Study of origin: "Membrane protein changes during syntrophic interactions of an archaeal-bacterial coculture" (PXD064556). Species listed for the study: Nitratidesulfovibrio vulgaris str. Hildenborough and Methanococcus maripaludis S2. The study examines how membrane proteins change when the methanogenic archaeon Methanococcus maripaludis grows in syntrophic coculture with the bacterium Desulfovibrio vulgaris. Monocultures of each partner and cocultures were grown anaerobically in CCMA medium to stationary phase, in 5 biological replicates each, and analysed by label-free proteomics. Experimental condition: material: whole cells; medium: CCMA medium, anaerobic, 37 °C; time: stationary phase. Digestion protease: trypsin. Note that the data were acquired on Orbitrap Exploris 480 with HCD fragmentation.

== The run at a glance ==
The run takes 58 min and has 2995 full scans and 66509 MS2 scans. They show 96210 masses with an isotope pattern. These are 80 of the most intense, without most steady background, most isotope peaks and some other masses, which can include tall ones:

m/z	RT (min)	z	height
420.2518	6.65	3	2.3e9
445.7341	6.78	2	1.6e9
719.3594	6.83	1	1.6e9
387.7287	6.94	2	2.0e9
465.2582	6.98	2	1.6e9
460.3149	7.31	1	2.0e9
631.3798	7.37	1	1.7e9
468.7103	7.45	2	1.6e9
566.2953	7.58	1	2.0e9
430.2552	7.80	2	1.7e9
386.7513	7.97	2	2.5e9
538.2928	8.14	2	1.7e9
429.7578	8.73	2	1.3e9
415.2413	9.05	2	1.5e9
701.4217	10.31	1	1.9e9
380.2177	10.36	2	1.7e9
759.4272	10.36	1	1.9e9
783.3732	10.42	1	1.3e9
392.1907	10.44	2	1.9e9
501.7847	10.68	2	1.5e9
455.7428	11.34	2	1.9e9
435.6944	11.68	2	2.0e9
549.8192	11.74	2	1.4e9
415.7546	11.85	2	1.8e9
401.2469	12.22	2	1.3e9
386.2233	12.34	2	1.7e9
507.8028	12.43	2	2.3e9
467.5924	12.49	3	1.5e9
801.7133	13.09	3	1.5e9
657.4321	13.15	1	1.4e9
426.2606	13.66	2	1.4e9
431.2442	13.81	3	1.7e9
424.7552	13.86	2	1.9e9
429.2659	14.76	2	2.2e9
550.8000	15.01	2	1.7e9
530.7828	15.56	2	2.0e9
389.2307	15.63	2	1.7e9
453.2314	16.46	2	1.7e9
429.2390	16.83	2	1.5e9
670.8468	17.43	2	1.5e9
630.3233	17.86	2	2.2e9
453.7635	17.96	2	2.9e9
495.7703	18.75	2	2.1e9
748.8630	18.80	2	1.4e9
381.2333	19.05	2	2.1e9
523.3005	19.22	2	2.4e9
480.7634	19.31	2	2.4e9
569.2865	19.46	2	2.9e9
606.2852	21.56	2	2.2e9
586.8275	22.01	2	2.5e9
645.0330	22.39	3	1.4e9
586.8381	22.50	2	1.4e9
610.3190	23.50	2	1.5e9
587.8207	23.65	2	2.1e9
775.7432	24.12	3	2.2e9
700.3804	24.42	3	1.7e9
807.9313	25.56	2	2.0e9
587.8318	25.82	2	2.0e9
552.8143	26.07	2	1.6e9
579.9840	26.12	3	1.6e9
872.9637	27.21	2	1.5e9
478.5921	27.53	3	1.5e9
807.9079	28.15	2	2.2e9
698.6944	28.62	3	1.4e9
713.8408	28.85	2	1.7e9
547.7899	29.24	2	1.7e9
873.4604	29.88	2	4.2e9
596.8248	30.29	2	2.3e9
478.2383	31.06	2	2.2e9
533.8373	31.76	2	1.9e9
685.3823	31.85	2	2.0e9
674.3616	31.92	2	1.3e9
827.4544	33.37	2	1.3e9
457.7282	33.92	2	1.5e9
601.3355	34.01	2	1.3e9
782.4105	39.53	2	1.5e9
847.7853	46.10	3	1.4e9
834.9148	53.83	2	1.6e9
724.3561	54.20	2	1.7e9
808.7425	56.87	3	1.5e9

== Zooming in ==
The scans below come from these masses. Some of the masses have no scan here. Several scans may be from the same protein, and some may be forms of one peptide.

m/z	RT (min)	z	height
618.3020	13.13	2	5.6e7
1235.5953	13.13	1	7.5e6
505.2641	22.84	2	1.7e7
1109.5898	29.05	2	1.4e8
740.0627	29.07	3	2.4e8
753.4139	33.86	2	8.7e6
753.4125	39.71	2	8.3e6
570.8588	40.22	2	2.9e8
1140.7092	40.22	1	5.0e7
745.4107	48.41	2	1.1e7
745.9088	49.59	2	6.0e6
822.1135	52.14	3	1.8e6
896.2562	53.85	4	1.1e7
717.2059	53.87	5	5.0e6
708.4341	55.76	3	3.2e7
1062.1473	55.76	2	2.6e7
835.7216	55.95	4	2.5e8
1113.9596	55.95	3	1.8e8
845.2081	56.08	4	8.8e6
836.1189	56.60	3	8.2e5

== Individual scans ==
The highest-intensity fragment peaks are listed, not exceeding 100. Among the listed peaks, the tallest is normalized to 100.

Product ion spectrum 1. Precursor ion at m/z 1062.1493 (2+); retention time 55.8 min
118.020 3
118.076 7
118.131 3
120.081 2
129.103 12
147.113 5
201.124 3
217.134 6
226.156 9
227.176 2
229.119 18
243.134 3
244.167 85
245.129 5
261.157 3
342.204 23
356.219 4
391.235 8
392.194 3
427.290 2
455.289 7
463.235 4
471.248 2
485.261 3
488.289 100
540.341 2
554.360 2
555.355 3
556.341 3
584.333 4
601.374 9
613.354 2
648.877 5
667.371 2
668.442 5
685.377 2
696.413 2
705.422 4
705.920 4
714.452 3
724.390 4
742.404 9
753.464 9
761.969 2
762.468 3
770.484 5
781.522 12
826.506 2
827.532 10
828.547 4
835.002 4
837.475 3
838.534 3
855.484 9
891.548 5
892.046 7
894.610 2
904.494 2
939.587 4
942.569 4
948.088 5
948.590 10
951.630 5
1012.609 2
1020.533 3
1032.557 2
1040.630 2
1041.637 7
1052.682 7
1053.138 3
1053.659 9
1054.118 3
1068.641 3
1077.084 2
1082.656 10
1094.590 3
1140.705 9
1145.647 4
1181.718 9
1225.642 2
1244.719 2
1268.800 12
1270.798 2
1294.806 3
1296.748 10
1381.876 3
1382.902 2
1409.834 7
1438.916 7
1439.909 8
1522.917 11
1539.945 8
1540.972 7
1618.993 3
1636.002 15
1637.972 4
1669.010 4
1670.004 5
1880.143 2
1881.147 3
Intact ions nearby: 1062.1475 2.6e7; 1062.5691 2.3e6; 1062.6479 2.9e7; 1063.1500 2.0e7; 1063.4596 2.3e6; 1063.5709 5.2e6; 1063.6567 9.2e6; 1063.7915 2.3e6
Shortlist:
- VELLETGIKVVDLLIPFPK	99%
From: ATP synthase subunit beta (atpD, Q72E04, Nitratidesulfovibrio vulgaris)
Peak identities:
488.29 y_4
244.17 y_2
342.20 b_3
229.12 b_2
1636.00 b_15
1268.80 y_11
129.10 y_1-H2O
1522.92 b_14
1296.75 b_12
948.59 y_17 2+ isotope
1082.66 b_10
827.53 y_7
226.16 y_2-H2O
855.48 b_8
1140.71 y_10
1181.72 b_11
601.37 y_5
742.40 b_7
391.24 y_3
1539.95 y_14
1439.91 y_13 isotope
1041.64 y_9
455.29 b_4
1438.92 y_13
892.05 y_16 2+ isotope
1409.83 b_13
217.13 internal-PF-CO
770.48 y_14 2+
948.09 y_17 2+
245.13 internal-PF
147.11 y_1
1670.00 y_15 isotope
648.88 b_12 2+
891.55 y_16 2+
584.33 b_5
939.59 y_17-NH3 2+
356.22 internal-ELL
724.39 b_7-H2O
705.92 b_13 2+ isotope
1669.01 y_15
942.57 y_8
705.42 b_13 2+
835.00 y_15 2+
1381.88 y_12
243.13 internal-EL
714.45 y_6
1881.15 b_17 isotope
201.12 a_2
1053.14 precursor-H2O 2+
485.26 internal-ELLE
1618.99 b_15-NH3
762.47 b_14 2+ isotope
837.48 b_8-H2O
1012.61 y_18 2+
667.37 b_6-H2O
761.97 b_14 2+
685.38 b_6
227.18 internal-LL
1880.14 b_17
696.41 b_13-H2O 2+
120.08 immonium F
Apparently also in the isolation window: LARLEAVPEDMLMEVDKVLQSQLIAMGGK, 3+, precursor 1062.24. Ions: y_3 261.16, y_5 463.24, b_7 753.46, y_9 904.49, y_10 1032.56, b_10 1094.59, y_11 1145.65

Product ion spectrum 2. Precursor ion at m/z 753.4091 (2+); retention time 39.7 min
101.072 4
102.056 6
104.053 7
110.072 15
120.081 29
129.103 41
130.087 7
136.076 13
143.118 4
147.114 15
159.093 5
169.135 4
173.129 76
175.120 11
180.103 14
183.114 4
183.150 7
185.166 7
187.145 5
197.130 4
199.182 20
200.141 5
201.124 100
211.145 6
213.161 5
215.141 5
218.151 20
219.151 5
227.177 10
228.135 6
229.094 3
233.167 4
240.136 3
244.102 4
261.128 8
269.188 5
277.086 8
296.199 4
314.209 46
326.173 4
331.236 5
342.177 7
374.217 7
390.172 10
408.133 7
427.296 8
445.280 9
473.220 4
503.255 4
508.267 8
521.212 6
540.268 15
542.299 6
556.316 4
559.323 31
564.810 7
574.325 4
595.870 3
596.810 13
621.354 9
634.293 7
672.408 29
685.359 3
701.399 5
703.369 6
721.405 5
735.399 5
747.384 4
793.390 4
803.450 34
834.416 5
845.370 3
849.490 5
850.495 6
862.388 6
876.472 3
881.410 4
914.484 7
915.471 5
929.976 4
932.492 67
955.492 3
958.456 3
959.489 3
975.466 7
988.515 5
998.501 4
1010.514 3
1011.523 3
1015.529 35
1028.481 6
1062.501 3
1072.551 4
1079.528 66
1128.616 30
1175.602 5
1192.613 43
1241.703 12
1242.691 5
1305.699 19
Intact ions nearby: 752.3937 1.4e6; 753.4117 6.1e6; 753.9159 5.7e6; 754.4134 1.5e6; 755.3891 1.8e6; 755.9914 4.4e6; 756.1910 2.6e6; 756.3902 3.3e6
Shortlist:
- TVILM(+15.99)EMINNIAK	99%
From: ATP synthase subunit beta (atpD, Q72E04, Nitratidesulfovibrio vulgaris)
Peak identities:
201.12 b_2
173.13 a_2
932.49 y_8
1079.53 y_9
314.21 b_3
1192.61 y_10
129.10 y_1-H2O
1015.53 y_9-CH4SO
803.45 y_7
559.32 y_5
1128.62 y_10-CH4SO
672.41 y_6
199.18 internal-IL-CO
218.15 y_2
1305.70 y_11
540.27 y_9 2+
147.11 y_1
596.81 y_10 2+
1241.70 y_11-CH4SO
390.17 internal-LM(+15.99)E
227.18 internal-IL
445.28 y_4
508.27 y_9-CH4SO 2+
427.30 b_4
277.09 internal-M(+15.99)E
261.13 internal-LM(+15.99)
185.17 internal-VI-CO
104.05 immonium M
342.18 internal-INN
914.48 y_8-H2O
130.09 y_1-NH3
564.81 y_10-CH4SO 2+
703.37 b_6
521.21 internal-LM(+15.99)EM
102.06 immonium E
542.30 y_5-NH3
228.14 internal-IN
213.16 internal-VI
200.14 y_2-H2O
331.24 y_3
834.42 b_7
915.47 y_8-NH3
503.26 internal-ILM(+15.99)E
556.32 b_5-H2O
574.33 b_5
473.22 internal-MINN
296.20 b_3-H2O
183.11 b_2-H2O
229.09 internal-NN
1062.50 y_9-NH3
685.36 b_6-H2O

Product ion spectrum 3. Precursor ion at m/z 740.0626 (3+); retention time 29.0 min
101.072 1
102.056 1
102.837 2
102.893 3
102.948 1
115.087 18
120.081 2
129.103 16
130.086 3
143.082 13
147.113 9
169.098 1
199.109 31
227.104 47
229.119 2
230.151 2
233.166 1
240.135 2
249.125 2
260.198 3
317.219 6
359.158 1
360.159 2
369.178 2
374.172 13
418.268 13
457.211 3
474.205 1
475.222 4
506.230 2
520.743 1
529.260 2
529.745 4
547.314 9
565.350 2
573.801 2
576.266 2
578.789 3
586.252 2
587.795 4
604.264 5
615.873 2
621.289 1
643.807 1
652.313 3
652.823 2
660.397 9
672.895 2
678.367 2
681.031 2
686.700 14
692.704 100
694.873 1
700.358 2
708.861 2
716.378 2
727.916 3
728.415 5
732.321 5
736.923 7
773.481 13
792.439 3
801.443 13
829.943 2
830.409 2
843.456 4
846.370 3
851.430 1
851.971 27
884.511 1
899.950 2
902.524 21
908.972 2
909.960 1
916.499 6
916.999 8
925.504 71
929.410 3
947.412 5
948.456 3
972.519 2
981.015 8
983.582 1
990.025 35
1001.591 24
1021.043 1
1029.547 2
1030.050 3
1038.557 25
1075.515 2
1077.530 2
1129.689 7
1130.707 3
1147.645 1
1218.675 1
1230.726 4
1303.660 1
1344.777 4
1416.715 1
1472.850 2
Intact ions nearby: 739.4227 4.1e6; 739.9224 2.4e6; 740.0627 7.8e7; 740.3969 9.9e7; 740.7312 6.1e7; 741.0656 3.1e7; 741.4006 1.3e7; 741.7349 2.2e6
Shortlist:
- AAPEFTEQNTKVELLETGIK	99%
From: ATP synthase subunit beta (atpD, Q72E04, Nitratidesulfovibrio vulgaris)
Peak identities:
692.70 y_18 3+
925.50 y_16 2+
227.10 internal-PE
990.03 y_17 2+
199.11 internal-PE-CO
851.97 y_15 2+
1038.56 y_18 2+
1001.59 y_9
902.52 y_8
115.09 a_2
129.10 y_1-H2O
374.17 internal-PEF
418.27 y_4
143.08 b_2
773.48 y_7
801.44 y_14 2+
660.40 y_6
147.11 y_1
547.31 y_5
917.00 y_16-NH3 2+
981.02 y_17-H2O 2+
1129.69 y_10
736.92 y_13 2+
317.22 y_3
916.50 y_16-H2O 2+
604.26 internal-PEFTE
728.42 y_13-NH3 2+
732.32 internal-PEFTEQ
1230.73 y_11
475.22 internal-PEFT
1344.78 y_12
843.46 y_15-NH3 2+
1030.05 y_18-NH3 2+
130.09 y_1-NH3
727.92 y_13-H2O 2+
792.44 y_14-H2O 2+
260.20 y_2
120.08 immonium F
565.35 y_10 2+
672.90 y_12 2+
229.12 internal-VE
716.38 y_19 3+
615.87 y_11 2+
249.13 internal-FT
1472.85 y_13
230.15 internal-TK
240.14 b_3
1029.55 y_18-H2O 2+
369.18 b_4
506.23 internal-FTEQ
102.06 immonium E
359.16 internal-TEQ
884.51 y_8-H2O
983.58 y_9-H2O
169.10 internal-AP
101.07 immonium Q

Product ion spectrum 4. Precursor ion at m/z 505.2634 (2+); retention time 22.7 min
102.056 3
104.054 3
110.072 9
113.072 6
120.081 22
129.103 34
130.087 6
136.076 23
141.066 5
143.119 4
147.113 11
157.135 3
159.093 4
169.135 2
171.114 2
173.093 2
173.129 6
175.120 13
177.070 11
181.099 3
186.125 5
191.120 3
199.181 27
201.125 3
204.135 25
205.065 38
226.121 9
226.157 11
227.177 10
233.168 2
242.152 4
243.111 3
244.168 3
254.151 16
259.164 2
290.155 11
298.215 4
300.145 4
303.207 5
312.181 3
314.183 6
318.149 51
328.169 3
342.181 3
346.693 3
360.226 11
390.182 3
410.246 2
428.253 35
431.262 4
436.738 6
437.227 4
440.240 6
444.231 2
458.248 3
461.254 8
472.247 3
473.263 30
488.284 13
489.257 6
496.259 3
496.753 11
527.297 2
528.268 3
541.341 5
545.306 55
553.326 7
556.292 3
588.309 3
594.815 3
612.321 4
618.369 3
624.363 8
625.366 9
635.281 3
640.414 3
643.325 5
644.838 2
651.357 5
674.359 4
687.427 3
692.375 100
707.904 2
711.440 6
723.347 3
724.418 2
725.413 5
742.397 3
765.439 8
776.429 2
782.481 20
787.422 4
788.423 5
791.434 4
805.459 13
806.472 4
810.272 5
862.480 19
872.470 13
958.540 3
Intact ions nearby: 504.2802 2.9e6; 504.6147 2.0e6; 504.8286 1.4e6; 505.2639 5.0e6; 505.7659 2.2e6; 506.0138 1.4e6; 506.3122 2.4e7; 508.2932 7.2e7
Shortlist:
- M(+15.99)GLFGGAGVGK	99%
From: ATP synthase subunit beta (atpD, Q72E04, Nitratidesulfovibrio vulgaris)
Peak identities:
692.38 y_8
545.31 y_7
318.15 b_3
205.07 b_2
129.10 y_1-H2O
473.26 precursor-CH4SO 2+
204.14 y_2
120.08 immonium F
862.48 y_10
254.15 b_3-CH4SO
488.28 y_6
805.46 y_9
360.23 y_4
496.75 precursor-NH3 2+
177.07 a_2
147.11 y_1
290.16 a_3
130.09 y_1-NH3
303.21 y_3
141.07 b_2-CH4SO
186.13 y_2-H2O
643.33 b_8-CH4SO
431.26 y_5
143.12 internal-GL-CO
496.26 precursor-H2O 2+
104.05 immonium M
346.69 y_8 2+
243.11 internal-GGAG
171.11 internal-GL
Apparently also in the isolation window: KVYYGLYALQHR, 3+, precursor 504.28. Ions: y_1 175.12, y_2 312.18, y_3 440.24, y_4 553.33, y_5 624.36, y_6 787.42

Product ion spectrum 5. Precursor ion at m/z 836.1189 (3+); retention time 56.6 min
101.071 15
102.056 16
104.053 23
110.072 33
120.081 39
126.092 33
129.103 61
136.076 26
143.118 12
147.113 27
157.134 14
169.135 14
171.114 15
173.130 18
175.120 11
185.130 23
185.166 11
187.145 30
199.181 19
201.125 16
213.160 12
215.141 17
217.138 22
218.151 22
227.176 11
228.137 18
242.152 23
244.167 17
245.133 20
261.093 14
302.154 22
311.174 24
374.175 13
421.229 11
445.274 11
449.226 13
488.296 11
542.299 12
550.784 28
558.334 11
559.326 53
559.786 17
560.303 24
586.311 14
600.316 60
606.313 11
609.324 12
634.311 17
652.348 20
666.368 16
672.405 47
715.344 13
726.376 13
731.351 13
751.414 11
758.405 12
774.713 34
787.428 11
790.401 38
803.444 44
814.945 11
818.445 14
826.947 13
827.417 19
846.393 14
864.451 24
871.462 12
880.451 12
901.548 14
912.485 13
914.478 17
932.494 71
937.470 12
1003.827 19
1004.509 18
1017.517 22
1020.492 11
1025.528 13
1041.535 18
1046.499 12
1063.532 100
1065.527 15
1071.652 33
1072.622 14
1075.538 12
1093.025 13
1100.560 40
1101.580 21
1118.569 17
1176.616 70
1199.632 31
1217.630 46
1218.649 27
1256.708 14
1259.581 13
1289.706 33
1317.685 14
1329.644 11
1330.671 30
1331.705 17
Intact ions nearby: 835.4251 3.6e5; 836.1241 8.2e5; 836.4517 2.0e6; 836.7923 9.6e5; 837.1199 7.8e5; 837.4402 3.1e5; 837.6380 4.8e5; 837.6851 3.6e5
Against scan 2, the neutral mass is about 1000.53 Da heavier. The peaks in common include that scan's y_1, y_2, y_4, y_5, y_6, y_7 and y_8.
Shortlist:
- MGLFGGAGVGK(+42.01)TVILMEMINNIAK	99%
From: ATP synthase subunit beta (atpD, Q72E04, Nitratidesulfovibrio vulgaris)
Peak identities:
1063.53 y_9
932.49 y_8
1176.62 y_10
129.10 y_1-H2O
600.32 b_13-H2O 2+
559.33 y_5
672.41 y_6
1217.63 b_13
803.44 y_7
1100.56 b_12-H2O
120.08 immonium F
790.40 b_9
1289.71 y_11
126.09 immonium K(ac)-NH3
1199.63 b_13-H2O
550.78 b_12-H2O 2+
147.11 y_1
104.05 immonium M
185.13 internal-IA
1017.52 b_11
217.14 internal-LM-CO
218.15 y_2
302.15 b_3
245.13 internal-LM
199.18 internal-IL-CO
228.14 internal-GK(+42.01)
559.79 b_12 2+
1118.57 b_12
914.48 y_8-H2O
634.31 b_7
102.06 immonium E
201.13 y_2-NH3
171.11 internal-GL
261.09 internal-ME
157.13 internal-IA-CO
449.23 b_4
374.18 internal-LME
609.32 b_13 2+
1046.50 y_9-NH3
213.16 internal-VI
143.12 immonium K(ac)
542.30 y_5-NH3
227.18 internal-IL
606.31 a_7
421.23 a_4
185.17 internal-VI-CO
445.27 y_4

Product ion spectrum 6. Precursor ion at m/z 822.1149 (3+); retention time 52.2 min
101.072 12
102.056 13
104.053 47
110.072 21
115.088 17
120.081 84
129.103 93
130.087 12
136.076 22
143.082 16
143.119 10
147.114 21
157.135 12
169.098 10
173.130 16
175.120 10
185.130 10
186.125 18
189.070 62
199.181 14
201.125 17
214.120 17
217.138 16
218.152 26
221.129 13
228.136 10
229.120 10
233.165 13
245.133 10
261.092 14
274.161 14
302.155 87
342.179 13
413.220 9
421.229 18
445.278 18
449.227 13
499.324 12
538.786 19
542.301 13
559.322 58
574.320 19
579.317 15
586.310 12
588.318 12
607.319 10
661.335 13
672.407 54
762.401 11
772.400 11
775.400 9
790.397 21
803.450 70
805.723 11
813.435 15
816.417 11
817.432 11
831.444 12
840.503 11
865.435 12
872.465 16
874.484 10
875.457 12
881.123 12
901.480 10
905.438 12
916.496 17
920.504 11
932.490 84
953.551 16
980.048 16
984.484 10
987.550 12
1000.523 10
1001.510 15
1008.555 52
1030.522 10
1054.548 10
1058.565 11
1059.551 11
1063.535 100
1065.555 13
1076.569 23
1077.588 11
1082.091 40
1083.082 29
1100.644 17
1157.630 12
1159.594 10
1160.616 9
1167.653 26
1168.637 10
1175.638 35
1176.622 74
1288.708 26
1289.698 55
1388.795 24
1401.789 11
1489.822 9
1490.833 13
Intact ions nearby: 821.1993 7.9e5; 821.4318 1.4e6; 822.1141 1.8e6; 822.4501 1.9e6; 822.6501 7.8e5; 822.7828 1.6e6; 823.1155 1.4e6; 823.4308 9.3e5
Against scan 5, this peptide measures about 42.01 Da lighter. Recurring here: that scan's y_4, y_5, y_6, y_7, y_8, y_9, y_10 and y_11. Shifted by that mass, divided by the ion's charge: scan 5's b_12 to 1076.57, b_12 2+ to 538.79, b_13 to 1175.64, b_13 2+ to 588.32.
Shortlist:
- MGLFGGAGVGKTVILMEMINNIAK	99%
From: ATP synthase subunit beta (atpD, Q72E04, Nitratidesulfovibrio vulgaris)
Peak identities:
1063.54 y_9
129.10 y_1-H2O
302.16 b_3
120.08 immonium F
932.49 y_8
1176.62 y_10
803.45 y_7
189.07 b_2
559.32 y_5
1289.70 y_11
672.41 y_6
1008.56 y_20 2+
104.05 immonium M
1082.09 y_21 2+
1175.64 b_13
218.15 y_2
1288.71 b_14
1388.80 y_12
1076.57 b_12
790.40 b_9
147.11 y_1
538.79 b_12 2+
445.28 y_4
421.23 a_4
186.13 internal-GK
201.13 y_2-NH3
214.12 internal-GVG
980.05 y_19 2+
217.14 internal-LM-CO
1001.51 b_20-H2O 2+
579.32 b_13-H2O 2+
274.16 a_3
261.09 internal-ME
542.30 y_5-NH3
1490.83 y_13 isotope
342.18 internal-INN
449.23 b_4
102.06 immonium E
831.44 b_17 2+
588.32 b_13 2+
130.09 y_1-NH3
157.14 internal-IA-CO
1157.63 b_13-H2O
1059.55 b_12-NH3
1058.57 b_12-H2O
1401.79 b_15
762.40 a_9
245.13 internal-LM
1159.59 b_23 2+
185.13 internal-IA
228.14 internal-IN
1489.82 y_13

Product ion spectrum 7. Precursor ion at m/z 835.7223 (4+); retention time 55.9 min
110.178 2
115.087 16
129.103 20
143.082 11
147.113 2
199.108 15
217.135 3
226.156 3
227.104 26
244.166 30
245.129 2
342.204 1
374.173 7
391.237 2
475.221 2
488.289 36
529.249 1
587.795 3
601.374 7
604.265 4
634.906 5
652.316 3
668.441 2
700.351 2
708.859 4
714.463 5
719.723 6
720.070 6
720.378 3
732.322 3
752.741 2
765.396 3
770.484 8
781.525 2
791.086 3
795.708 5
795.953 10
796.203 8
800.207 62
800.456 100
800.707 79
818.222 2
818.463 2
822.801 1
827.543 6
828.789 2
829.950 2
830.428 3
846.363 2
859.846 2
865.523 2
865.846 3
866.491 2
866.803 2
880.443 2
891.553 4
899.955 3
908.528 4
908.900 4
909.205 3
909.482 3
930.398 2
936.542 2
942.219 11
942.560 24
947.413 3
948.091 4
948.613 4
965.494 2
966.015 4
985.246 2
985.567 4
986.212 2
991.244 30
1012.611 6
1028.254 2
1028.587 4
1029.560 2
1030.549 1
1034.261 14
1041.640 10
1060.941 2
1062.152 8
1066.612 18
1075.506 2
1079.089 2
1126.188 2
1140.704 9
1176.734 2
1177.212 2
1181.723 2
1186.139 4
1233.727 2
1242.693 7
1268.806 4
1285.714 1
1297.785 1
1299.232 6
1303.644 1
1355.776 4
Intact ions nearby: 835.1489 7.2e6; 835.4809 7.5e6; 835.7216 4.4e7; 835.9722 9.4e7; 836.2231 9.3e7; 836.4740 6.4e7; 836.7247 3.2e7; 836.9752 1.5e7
Against scan 3, the neutral mass is about 1121.69 Da heavier. Recurring here: scan 3's b_2 and y_1. Moved by the same mass, divided by the ion's charge: scan 3's y_10 2+ to 1126.19 (y_20 2+ here), y_11 2+ to 1176.73 (y_21 2+ here), y_12 2+ to 1233.73 (y_22 2+ here), y_13 2+ to 1297.79 (y_23 2+ here), y_18 3+ to 1066.61 (y_28 3+ here).
Shortlist:
- AAPEFTEQNTKVELLETGIKVVDLLIPFPK	99%
From: ATP synthase subunit beta (atpD, Q72E04, Nitratidesulfovibrio vulgaris)
Peak identities:
800.46 y_28 4+ isotope
800.71 y_28 4+ 2nd isotope
800.21 y_28 4+
488.29 y_4
244.17 y_2
991.24 y_26 3+
942.56 y_8
129.10 y_1-H2O
1066.61 y_28 3+
115.09 a_2
1034.26 y_27 3+
942.22 y_25 3+
143.08 b_2
1041.64 y_9
1140.70 y_10
770.48 y_14 2+
1062.15 y_19 2+
601.37 y_5
374.17 internal-PEF
1012.61 y_18 2+
827.54 y_7
634.91 y_11 2+
714.46 y_6
891.55 y_16 2+
948.09 y_17 2+
1268.81 y_11
908.53 y_24 3+
604.27 internal-PEFTE
226.16 y_2-H2O
732.32 internal-PEFTEQ
475.22 internal-PEFT
1126.19 y_20 2+
865.52 y_23 3+
391.24 y_3
1233.73 y_22 2+
147.11 y_1
1176.73 y_21 2+
1297.79 y_23 2+
342.20 internal-VEL

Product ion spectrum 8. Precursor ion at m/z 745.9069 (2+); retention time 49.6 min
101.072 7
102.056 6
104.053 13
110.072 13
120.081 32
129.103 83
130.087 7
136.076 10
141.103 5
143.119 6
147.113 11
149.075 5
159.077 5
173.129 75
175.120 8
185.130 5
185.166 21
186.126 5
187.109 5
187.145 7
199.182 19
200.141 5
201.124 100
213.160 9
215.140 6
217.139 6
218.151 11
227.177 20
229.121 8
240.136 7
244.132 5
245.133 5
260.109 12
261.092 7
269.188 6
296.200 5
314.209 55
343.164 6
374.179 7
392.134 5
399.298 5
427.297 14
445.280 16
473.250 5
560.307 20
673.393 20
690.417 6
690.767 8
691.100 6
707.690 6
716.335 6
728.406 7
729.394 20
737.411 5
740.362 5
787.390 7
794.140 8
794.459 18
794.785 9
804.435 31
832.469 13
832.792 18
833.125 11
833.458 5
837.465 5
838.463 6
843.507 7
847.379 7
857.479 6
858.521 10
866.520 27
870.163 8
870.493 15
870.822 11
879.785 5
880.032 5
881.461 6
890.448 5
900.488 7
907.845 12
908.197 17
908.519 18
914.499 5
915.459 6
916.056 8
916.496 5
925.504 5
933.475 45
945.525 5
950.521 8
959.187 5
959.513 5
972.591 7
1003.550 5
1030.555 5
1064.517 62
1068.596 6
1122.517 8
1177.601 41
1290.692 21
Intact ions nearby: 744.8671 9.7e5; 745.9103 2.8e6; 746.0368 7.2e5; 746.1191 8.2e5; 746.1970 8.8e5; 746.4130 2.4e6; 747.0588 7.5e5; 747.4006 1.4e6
Against scan 2, the neutral mass is about 15.00 Da lighter. Recurring here: that scan's b_2, b_3, b_4, y_1, y_2 and y_4. Moved by the same mass: scan 2's y_9 to 1064.52, y_10 to 1177.60, y_11 to 1290.69.
Shortlist:
- TVILMEMIN(+0.98)NIAK	98%
From: ATP synthase subunit beta (atpD, Q72E04, Nitratidesulfovibrio vulgaris)
Peak identities:
201.12 b_2
129.10 y_1-H2O
173.13 a_2
1064.52 y_9
314.21 b_3
933.48 y_8
1177.60 y_10
804.44 y_7
185.17 internal-VI-CO
1290.69 y_11
560.31 y_5
673.39 y_6
227.18 internal-IL
199.18 internal-IL-CO
445.28 y_4
427.30 b_4
104.05 immonium M
147.11 y_1
218.15 y_2
213.16 internal-VI
229.12 internal-IN(+0.98)
261.09 internal-ME
374.18 internal-LME
130.09 y_1-NH3
102.06 immonium E
915.46 y_8-H2O
343.16 internal-IN(+0.98)N
217.14 internal-LM-CO
245.13 internal-LM
296.20 b_3-H2O
185.13 internal-IA
392.13 internal-MEM
200.14 y_2-H2O
399.30 a_4

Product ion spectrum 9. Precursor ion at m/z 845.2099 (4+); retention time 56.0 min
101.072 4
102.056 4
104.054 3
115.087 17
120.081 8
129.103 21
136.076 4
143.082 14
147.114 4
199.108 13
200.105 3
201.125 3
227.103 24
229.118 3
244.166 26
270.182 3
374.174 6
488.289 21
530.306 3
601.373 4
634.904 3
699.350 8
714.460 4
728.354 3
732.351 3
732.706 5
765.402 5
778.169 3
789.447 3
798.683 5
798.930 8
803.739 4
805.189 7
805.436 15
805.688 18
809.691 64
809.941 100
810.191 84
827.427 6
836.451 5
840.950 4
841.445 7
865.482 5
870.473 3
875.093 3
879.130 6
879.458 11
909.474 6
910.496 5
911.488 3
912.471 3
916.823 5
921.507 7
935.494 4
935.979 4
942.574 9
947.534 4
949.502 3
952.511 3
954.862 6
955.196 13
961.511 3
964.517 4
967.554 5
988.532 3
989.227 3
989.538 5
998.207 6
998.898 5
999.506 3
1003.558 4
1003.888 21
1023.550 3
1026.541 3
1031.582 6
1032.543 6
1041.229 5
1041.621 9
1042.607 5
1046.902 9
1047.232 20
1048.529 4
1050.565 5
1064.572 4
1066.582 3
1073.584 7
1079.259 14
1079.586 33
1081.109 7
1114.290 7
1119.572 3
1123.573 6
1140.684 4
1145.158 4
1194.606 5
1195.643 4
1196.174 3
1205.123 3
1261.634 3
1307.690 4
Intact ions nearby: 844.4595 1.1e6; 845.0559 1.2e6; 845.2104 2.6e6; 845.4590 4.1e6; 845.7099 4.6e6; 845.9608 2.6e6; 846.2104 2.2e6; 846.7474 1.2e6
Against scan 7, this peptide measures about 37.95 Da heavier. Recurring here: that scan's y_2, y_4, y_5, y_6, y_8, y_9, y_10 and y_11 2+. Shifted by that mass, divided by the ion's charge: that scan's y_18 2+ to 1031.58, y_19 2+ to 1081.11, y_20 2+ to 1145.16, y_25 3+ to 954.86, y_26 3+ to 1003.89.
Shortlist:
- AAPEFTEQNTKVELLETGIKVVDLLIPFPK with a calcium ion in place of two protons (+37.947 Da); the site is not settled	90%
From: ATP synthase subunit beta (atpD, Q72E04, Nitratidesulfovibrio vulgaris)
Peak identities:
809.94 y_28 4+ isotope
810.19 y_28 4+ 2nd isotope
809.69 y_28 4+
1079.59 y_28 3+ isotope
244.17 y_2
129.10 y_1-H2O
488.29 y_4
1003.89 y_26 3+
1047.23 y_27 3+ isotope
115.09 a_2
143.08 b_2
1079.26 y_28 3+
955.20 y_25 3+ isotope
1041.62 y_9
942.57 y_8
1046.90 y_27 3+
120.08 immonium F
1081.11 y_19 2+
1031.58 y_18 2+
374.17 internal-PEF
827.43 b_15-H2O 2+
954.86 y_25 3+
101.07 immonium Q
840.95 precursor-NH3 4+
1140.68 y_10
601.37 y_5
714.46 y_6
147.11 y_1
102.06 immonium E
1145.16 y_20 2+
1119.57 b_20 2+
634.90 y_11 2+

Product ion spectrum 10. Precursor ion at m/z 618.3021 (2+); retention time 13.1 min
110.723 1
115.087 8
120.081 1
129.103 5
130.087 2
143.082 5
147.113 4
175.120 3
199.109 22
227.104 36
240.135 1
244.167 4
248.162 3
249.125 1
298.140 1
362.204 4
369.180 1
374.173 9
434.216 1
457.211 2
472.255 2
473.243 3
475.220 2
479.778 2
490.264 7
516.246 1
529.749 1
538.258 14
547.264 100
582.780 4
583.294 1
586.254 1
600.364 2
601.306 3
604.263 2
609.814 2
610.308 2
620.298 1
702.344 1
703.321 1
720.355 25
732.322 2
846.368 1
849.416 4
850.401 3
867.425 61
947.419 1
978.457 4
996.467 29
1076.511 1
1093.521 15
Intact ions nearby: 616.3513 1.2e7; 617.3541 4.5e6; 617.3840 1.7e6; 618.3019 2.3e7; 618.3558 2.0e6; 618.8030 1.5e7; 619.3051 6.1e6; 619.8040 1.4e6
Against scan 3, the neutral mass is about 982.58 Da lighter. Recurring here: scan 3's b_2, b_3, b_4 and y_1. Moved by the same mass, divided by the ion's charge: that scan's y_12 to 362.20 (y_3 here), y_13 to 490.26 (y_4 here), y_16 2+ to 434.22 (y_7 2+ here), y_18 2+ to 547.26 (y_9 2+ here).
Shortlist:
- AAPEFTEQNTK	99%
From: ATP synthase subunit beta (atpD, Q72E04, Nitratidesulfovibrio vulgaris)
Peak identities:
547.26 y_9 2+
867.43 y_7
227.10 internal-PE
996.47 y_8
720.36 y_6
199.11 internal-PE-CO
1093.52 y_9
538.26 y_9-H2O 2+
374.17 internal-PEF
115.09 a_2
490.26 y_4
143.08 b_2
129.10 y_1-H2O
362.20 y_3
978.46 y_8-H2O
147.11 y_1
582.78 y_10 2+
849.42 y_7-H2O
850.40 y_7-NH3
248.16 y_2
604.26 internal-PEFTE
475.22 internal-PEFT
732.32 internal-PEFTEQ
130.09 y_1-NH3
472.26 y_4-H2O
434.22 y_7 2+
240.14 b_3
516.25 b_5
702.34 y_6-H2O
120.08 immonium F
369.18 b_4
298.14 internal-APE
249.13 internal-FT

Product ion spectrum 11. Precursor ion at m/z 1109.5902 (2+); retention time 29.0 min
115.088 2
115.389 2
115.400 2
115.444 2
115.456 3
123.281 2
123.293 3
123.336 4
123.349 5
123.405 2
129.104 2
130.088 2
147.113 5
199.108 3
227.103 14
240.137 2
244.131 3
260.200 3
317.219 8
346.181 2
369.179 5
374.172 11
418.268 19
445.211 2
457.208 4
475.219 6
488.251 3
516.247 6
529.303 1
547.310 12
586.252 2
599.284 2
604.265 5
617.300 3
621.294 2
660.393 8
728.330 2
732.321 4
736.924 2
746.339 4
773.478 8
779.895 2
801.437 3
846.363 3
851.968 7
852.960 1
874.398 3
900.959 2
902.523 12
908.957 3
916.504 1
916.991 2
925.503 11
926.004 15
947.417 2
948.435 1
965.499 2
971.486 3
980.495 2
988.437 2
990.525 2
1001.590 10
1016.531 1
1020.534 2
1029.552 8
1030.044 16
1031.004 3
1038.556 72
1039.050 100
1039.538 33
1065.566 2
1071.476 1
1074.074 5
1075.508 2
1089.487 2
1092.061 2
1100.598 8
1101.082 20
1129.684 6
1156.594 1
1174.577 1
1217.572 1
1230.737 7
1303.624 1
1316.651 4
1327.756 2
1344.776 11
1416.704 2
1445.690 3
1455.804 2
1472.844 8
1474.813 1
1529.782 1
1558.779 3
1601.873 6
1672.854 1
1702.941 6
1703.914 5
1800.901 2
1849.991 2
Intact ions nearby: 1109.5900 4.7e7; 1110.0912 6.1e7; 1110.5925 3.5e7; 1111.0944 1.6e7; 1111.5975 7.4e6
Same neutral mass as scan 3, in a different charge state and at about the same time. Shared peaks include scan 3's y_11, y_12, y_13, y_13 2+, y_14 2+, y_15 2+, y_16 2+ and y_18 2+.
Shortlist:
- AAPEFTEQNTKVELLETGIK	99%
From: ATP synthase subunit beta (atpD, Q72E04, Nitratidesulfovibrio vulgaris)
Peak identities:
1039.05 y_18 2+ isotope
1038.56 y_18 2+
1101.08 precursor-NH3 2+
418.27 y_4
1030.04 y_18-NH3 2+
926.00 y_16 2+ isotope
227.10 internal-PE
547.31 y_5
902.52 y_8
925.50 y_16 2+
1344.78 y_12
374.17 internal-PEF
1001.59 y_9
317.22 y_3
1029.55 y_18-H2O 2+
660.39 y_6
773.48 y_7
1472.84 y_13
1230.74 y_11
851.97 y_15 2+
1702.94 y_15
1601.87 y_14
1129.68 y_10
475.22 internal-PEFT
516.25 b_5
147.11 y_1
604.27 internal-PEFTE
1074.07 y_19 2+
369.18 b_4
732.32 internal-PEFTEQ
1316.65 b_12
746.34 b_7
617.30 b_6
874.40 b_8
971.49 b_18-NH3 2+
199.11 internal-PE-CO
488.25 a_5
260.20 y_2
801.44 y_14 2+
1558.78 b_14
1445.69 b_13
1455.80 y_13-NH3
1089.49 b_10
129.10 y_1-H2O
779.90 b_14 2+
736.92 y_13 2+
900.96 b_16 2+
1800.90 b_16
728.33 b_7-H2O
988.44 b_9
1065.57 y_19-NH3 2+
599.28 b_6-H2O
1849.99 y_16
130.09 y_1-NH3
445.21 internal-APEF
240.14 b_3
115.09 a_2
916.99 y_16-NH3 2+
1327.76 y_12-NH3
1071.48 b_10-H2O
529.30 y_5-H2O
916.50 y_16-H2O 2+
1217.57 b_11

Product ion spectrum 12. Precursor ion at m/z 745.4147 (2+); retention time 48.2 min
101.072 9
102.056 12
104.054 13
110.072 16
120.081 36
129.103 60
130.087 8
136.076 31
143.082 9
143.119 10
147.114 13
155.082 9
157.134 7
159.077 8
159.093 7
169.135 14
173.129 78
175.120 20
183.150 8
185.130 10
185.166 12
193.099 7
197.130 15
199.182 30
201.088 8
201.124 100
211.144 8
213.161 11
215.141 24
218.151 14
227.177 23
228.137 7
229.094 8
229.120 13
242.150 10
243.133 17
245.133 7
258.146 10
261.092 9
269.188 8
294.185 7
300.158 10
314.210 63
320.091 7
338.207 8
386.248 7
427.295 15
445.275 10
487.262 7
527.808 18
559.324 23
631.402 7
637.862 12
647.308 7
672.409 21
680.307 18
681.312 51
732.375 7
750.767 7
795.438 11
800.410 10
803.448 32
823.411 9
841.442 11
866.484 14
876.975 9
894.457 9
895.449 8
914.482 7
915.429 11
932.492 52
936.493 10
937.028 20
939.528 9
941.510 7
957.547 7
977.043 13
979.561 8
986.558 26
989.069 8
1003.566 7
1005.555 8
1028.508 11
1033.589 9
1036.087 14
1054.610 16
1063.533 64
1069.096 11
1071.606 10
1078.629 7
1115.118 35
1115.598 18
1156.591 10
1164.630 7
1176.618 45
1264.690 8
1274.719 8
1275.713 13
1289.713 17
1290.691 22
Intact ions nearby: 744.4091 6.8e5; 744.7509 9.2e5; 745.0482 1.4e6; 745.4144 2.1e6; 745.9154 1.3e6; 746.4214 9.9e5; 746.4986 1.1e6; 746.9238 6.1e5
Compared with scan 8, this peptide measures about 0.98 Da lighter. Shared peaks include that scan's b_2, b_3, b_4, y_1, y_2 and y_4. Moved by the same mass: that scan's y_5 to 559.32, y_6 to 672.41, y_7 to 803.45, y_8 to 932.49, y_9 to 1063.53.
Shortlist:
- TVILMEMINNIAK	99%
From: ATP synthase subunit beta (atpD, Q72E04, Nitratidesulfovibrio vulgaris)
Peak identities:
201.12 b_2
173.13 a_2
1063.53 y_9
314.21 b_3
129.10 y_1-H2O
932.49 y_8
1176.62 y_10
803.45 y_7
559.32 y_5
672.41 y_6
1289.71 y_11
427.30 b_4
218.15 y_2
147.11 y_1
104.05 immonium M
102.06 immonium E
445.28 y_4
800.41 b_7-H2O
130.09 y_1-NH3
914.48 y_8-H2O
487.26 internal-ILME

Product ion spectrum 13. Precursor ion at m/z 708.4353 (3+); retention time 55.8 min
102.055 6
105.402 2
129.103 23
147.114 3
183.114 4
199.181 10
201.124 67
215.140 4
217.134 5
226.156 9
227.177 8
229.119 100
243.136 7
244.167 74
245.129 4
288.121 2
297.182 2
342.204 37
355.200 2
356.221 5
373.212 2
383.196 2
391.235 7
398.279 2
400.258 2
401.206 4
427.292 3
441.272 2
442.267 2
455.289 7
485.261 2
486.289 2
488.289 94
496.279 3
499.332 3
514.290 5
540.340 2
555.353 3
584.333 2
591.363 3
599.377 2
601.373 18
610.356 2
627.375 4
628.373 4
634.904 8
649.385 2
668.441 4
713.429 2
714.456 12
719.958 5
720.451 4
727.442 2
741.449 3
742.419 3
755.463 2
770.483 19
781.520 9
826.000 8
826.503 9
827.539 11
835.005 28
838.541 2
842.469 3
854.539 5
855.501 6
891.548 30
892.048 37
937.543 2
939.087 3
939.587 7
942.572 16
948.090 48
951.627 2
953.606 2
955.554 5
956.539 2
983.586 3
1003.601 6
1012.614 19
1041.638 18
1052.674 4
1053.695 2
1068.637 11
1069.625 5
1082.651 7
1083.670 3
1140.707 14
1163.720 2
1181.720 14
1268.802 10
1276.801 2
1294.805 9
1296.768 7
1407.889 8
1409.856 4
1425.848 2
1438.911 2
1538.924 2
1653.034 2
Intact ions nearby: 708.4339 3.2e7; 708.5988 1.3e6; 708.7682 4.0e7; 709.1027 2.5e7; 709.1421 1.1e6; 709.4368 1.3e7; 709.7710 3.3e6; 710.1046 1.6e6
The same neutral mass as scan 1, in a different charge state and at about the same time. Recurring here: that scan's y_10, y_11, y_13, y_14 2+, y_15 2+, y_16 2+, y_17 2+ and y_18 2+.
Shortlist:
- VELLETGIKVVDLLIPFPK	99%
From: ATP synthase subunit beta (atpD, Q72E04, Nitratidesulfovibrio vulgaris)
Peak identities:
229.12 b_2
488.29 y_4
244.17 y_2
201.12 a_2
948.09 y_17 2+
892.05 y_16 2+ isotope
342.20 b_3
891.55 y_16 2+
835.01 y_15 2+
129.10 y_1-H2O
1012.61 y_18 2+
770.48 y_14 2+
601.37 y_5
1041.64 y_9
942.57 y_8
1181.72 b_11
1140.71 y_10
714.46 y_6
827.54 y_7
199.18 internal-LL-CO
1268.80 y_11
826.50 y_15-H2O 2+ isotope
226.16 y_2-H2O
826.00 y_15-H2O 2+
227.18 internal-LL
634.90 y_11 2+
243.14 internal-EL
391.24 y_3
1082.65 b_10
455.29 b_4
102.06 immonium E
1003.60 y_18-H2O 2+
356.22 internal-ELL
719.96 y_13 2+
217.13 internal-PF-CO
245.13 internal-PF
401.21 internal-LETG
215.14 internal-EL-CO
983.59 b_9
147.11 y_1
939.09 y_17-H2O 2+
591.36 b_11 2+
427.29 a_4
1438.91 y_13
584.33 b_5
398.28 internal-GIKV
485.26 internal-ELLE
288.12 internal-ETG
441.27 internal-VDLL
442.27 internal-KVVD
400.26 internal-TGIK

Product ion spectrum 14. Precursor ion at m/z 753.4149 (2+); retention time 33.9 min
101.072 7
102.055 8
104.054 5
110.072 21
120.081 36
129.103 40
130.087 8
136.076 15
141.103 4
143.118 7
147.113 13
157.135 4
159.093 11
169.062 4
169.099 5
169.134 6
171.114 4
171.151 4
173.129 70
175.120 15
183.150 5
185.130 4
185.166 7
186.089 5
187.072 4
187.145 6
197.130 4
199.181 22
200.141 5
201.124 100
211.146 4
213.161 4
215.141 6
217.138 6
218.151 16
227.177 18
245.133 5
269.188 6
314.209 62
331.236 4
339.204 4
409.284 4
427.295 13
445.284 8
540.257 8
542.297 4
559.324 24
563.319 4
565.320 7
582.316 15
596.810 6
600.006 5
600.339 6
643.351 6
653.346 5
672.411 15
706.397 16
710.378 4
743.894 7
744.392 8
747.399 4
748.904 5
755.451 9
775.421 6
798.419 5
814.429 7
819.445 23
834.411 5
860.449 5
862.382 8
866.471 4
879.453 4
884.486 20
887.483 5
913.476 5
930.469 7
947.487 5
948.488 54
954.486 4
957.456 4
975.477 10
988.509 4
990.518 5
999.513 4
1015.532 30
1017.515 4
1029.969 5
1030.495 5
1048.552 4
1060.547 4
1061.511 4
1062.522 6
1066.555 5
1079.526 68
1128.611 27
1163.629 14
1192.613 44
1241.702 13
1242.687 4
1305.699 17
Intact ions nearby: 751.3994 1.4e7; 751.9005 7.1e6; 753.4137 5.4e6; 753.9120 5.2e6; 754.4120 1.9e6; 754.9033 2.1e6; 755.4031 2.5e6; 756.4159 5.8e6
Same precursor as scan 2, but 6 min earlier. A modification may sit on another residue here, which would move the fragments between the two sites. Recurring here: scan 2's y_3, y_4, y_5, y_6, y_9, y_10, y_10 2+ and y_11.
Shortlist:
- TVILMEM(+15.99)INNIAK	99%
From: ATP synthase subunit beta (atpD, Q72E04, Nitratidesulfovibrio vulgaris)
Peak identities:
201.12 b_2
173.13 a_2
1079.53 y_9
314.21 b_3
948.49 y_8
1192.61 y_10
129.10 y_1-H2O
1015.53 y_9-CH4SO
1128.61 y_10-CH4SO
559.32 y_5
819.45 y_7
199.18 internal-IL-CO
884.49 y_8-CH4SO
227.18 internal-IL
1305.70 y_11
218.15 y_2
672.41 y_6
427.30 b_4
1241.70 y_11-CH4SO
147.11 y_1
102.06 immonium E
445.28 y_4
130.09 y_1-NH3
930.47 y_8-H2O
185.17 internal-VI-CO
596.81 y_10 2+
217.14 internal-LM-CO
245.13 internal-LM
834.41 b_7
200.14 y_2-H2O
104.05 immonium M
653.35 y_11 2+
157.14 internal-IA-CO
213.16 internal-VI
1061.51 y_9-H2O
185.13 internal-IA
542.30 y_5-NH3
409.28 b_4-H2O
331.24 y_3

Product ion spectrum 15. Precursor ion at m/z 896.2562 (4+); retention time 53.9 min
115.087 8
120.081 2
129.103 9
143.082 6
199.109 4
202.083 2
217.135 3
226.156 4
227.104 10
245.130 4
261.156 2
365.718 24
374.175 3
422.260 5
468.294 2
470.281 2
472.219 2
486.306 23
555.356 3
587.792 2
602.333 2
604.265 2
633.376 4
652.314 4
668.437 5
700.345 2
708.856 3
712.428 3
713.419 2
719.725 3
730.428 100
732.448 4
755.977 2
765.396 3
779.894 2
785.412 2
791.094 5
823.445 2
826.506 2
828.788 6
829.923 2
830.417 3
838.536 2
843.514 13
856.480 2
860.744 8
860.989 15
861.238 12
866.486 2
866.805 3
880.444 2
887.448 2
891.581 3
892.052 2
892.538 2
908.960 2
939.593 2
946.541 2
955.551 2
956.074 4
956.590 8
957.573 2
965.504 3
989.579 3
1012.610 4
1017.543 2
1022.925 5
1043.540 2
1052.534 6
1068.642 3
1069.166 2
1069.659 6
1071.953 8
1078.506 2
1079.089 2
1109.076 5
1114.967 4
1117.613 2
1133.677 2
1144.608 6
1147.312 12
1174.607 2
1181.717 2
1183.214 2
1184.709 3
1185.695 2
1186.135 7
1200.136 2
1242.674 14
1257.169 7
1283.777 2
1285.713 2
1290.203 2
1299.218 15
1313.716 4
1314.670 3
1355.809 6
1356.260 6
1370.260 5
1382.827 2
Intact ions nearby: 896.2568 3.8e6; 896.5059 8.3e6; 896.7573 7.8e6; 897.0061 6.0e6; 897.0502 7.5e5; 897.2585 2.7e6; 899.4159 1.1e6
Against scan 7, the neutral mass is about 242.14 Da heavier. Shared peaks include that scan's b_2. Shifted by that mass: that scan's y_2 to 486.31 (y_5 here), y_3 to 633.38 (y_6 here), y_4 to 730.43 (y_7 here), y_5 to 843.51 (y_8 here), y_6 to 956.59 (y_9 here).
Shortlist:
- AAPEFTEQNTKVELLETGIKVVDLLIPFPKGGK	99%
From: ATP synthase subunit beta (atpD, Q72E04, Nitratidesulfovibrio vulgaris)
Peak identities:
730.43 y_7
365.72 y_7 2+
486.31 y_5
843.51 y_8
1147.31 y_31 3+
227.10 internal-PE
129.10 y_1-H2O
1071.95 y_29 3+
956.59 y_9
115.09 a_2
1257.17 b_23 2+
143.08 b_2
1069.66 y_20 2+ isotope
422.26 y_8 2+
1022.93 y_28 3+
1370.26 b_25 2+
1313.72 b_24 2+
956.07 y_18 2+
633.38 y_6
1114.97 y_30 3+
226.16 internal-PK
245.13 internal-PF
1012.61 y_19 2+
199.11 internal-PE-CO
374.18 internal-PEF
217.14 internal-PF-CO
1184.71 y_11
1283.78 y_12
1069.17 y_20 2+
1133.68 y_21 2+
1183.21 y_22 2+
261.16 y_3
604.27 internal-PEFTE
755.98 y_14 2+
120.08 immonium F
470.28 internal-PFPK
779.89 b_14 2+

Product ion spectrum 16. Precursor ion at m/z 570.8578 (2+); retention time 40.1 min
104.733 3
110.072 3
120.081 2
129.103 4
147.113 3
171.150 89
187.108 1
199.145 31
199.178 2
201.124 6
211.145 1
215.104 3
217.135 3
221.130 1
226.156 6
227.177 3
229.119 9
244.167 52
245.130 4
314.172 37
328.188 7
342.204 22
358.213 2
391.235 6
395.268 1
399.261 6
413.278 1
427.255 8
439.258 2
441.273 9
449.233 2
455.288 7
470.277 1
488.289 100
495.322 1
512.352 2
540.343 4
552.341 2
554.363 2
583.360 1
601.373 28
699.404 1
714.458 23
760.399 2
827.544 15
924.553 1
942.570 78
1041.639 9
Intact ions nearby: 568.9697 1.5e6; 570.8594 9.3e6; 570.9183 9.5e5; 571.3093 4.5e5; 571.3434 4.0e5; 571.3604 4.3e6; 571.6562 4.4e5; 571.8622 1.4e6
Against scan 1, the neutral mass is about 982.58 Da lighter. Shared peaks include scan 1's y_2, y_3, y_4, y_5, y_6, y_7, y_8 and y_9. Shifted by that mass: that scan's b_12 to 314.17 (b_3 here), b_13 to 427.26 (b_4 here), b_14 to 540.34 (b_5 here).
Shortlist:
- VVDLLIPFPK	99%
From: ATP synthase subunit beta (atpD, Q72E04, Nitratidesulfovibrio vulgaris)
Peak identities:
488.29 y_4
171.15 a_2
942.57 y_8
244.17 y_2
314.17 b_3
199.15 b_2
601.37 y_5
714.46 y_6
342.20 internal-DLL
827.54 y_7
1041.64 y_9
229.12 internal-DL
441.27 internal-VDLL
427.26 b_4
328.19 internal-VDL
455.29 internal-DLLI
391.24 y_3
399.26 a_4
201.12 internal-DL-CO
226.16 y_2-H2O
540.34 b_5
245.13 internal-PF
129.10 y_1-H2O
227.18 internal-LL
217.14 internal-PF-CO
215.10 internal-VD
147.11 y_1
120.08 immonium F
358.21 internal-IPF
211.15 internal-IP
470.28 y_4-H2O
187.11 internal-VD-CO
924.55 y_8-H2O

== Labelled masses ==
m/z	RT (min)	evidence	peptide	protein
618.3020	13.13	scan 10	AAPEFTEQNTK	atpD
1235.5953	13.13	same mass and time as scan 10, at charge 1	AAPEFTEQNTK	atpD
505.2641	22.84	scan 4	M(+15.99)GLFGGAGVGK	atpD
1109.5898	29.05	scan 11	AAPEFTEQNTKVELLETGIK	atpD
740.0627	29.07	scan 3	AAPEFTEQNTKVELLETGIK	atpD
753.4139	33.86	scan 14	TVILMEM(+15.99)INNIAK	atpD
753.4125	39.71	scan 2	TVILM(+15.99)EMINNIAK	atpD
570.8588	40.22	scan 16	VVDLLIPFPK	atpD
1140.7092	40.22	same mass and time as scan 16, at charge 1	VVDLLIPFPK	atpD
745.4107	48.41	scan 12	TVILMEMINNIAK	atpD
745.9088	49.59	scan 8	TVILMEMIN(+0.98)NIAK	atpD
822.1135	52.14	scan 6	MGLFGGAGVGKTVILMEMINNIAK	atpD
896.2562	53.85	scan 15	AAPEFTEQNTKVELLETGIKVVDLLIPFPKGGK	atpD
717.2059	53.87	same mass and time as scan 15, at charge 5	AAPEFTEQNTKVELLETGIKVVDLLIPFPKGGK	atpD
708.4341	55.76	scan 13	VELLETGIKVVDLLIPFPK	atpD
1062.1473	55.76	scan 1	VELLETGIKVVDLLIPFPK	atpD
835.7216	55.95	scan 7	AAPEFTEQNTKVELLETGIKVVDLLIPFPK	atpD
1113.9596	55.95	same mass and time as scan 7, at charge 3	AAPEFTEQNTKVELLETGIKVVDLLIPFPK	atpD
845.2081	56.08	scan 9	AAPEFTEQNTKVELLETGIKVVDLLIPFPK, carrying a calcium ion in place of two protons (+37.947 Da) at an undetermined site	atpD
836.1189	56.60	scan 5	MGLFGGAGVGK(+42.01)TVILMEMINNIAK	atpD

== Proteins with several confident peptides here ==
- Scans 1, 2, 3, 4, 5, 6, 7, 8, 9, 10, 11, 12, 13, 14, 15 and 16: 9 peptides of ATP synthase subunit beta (atpD, Q72E04, Nitratidesulfovibrio vulgaris). These scans cover residues 119-175 of its 470 residues.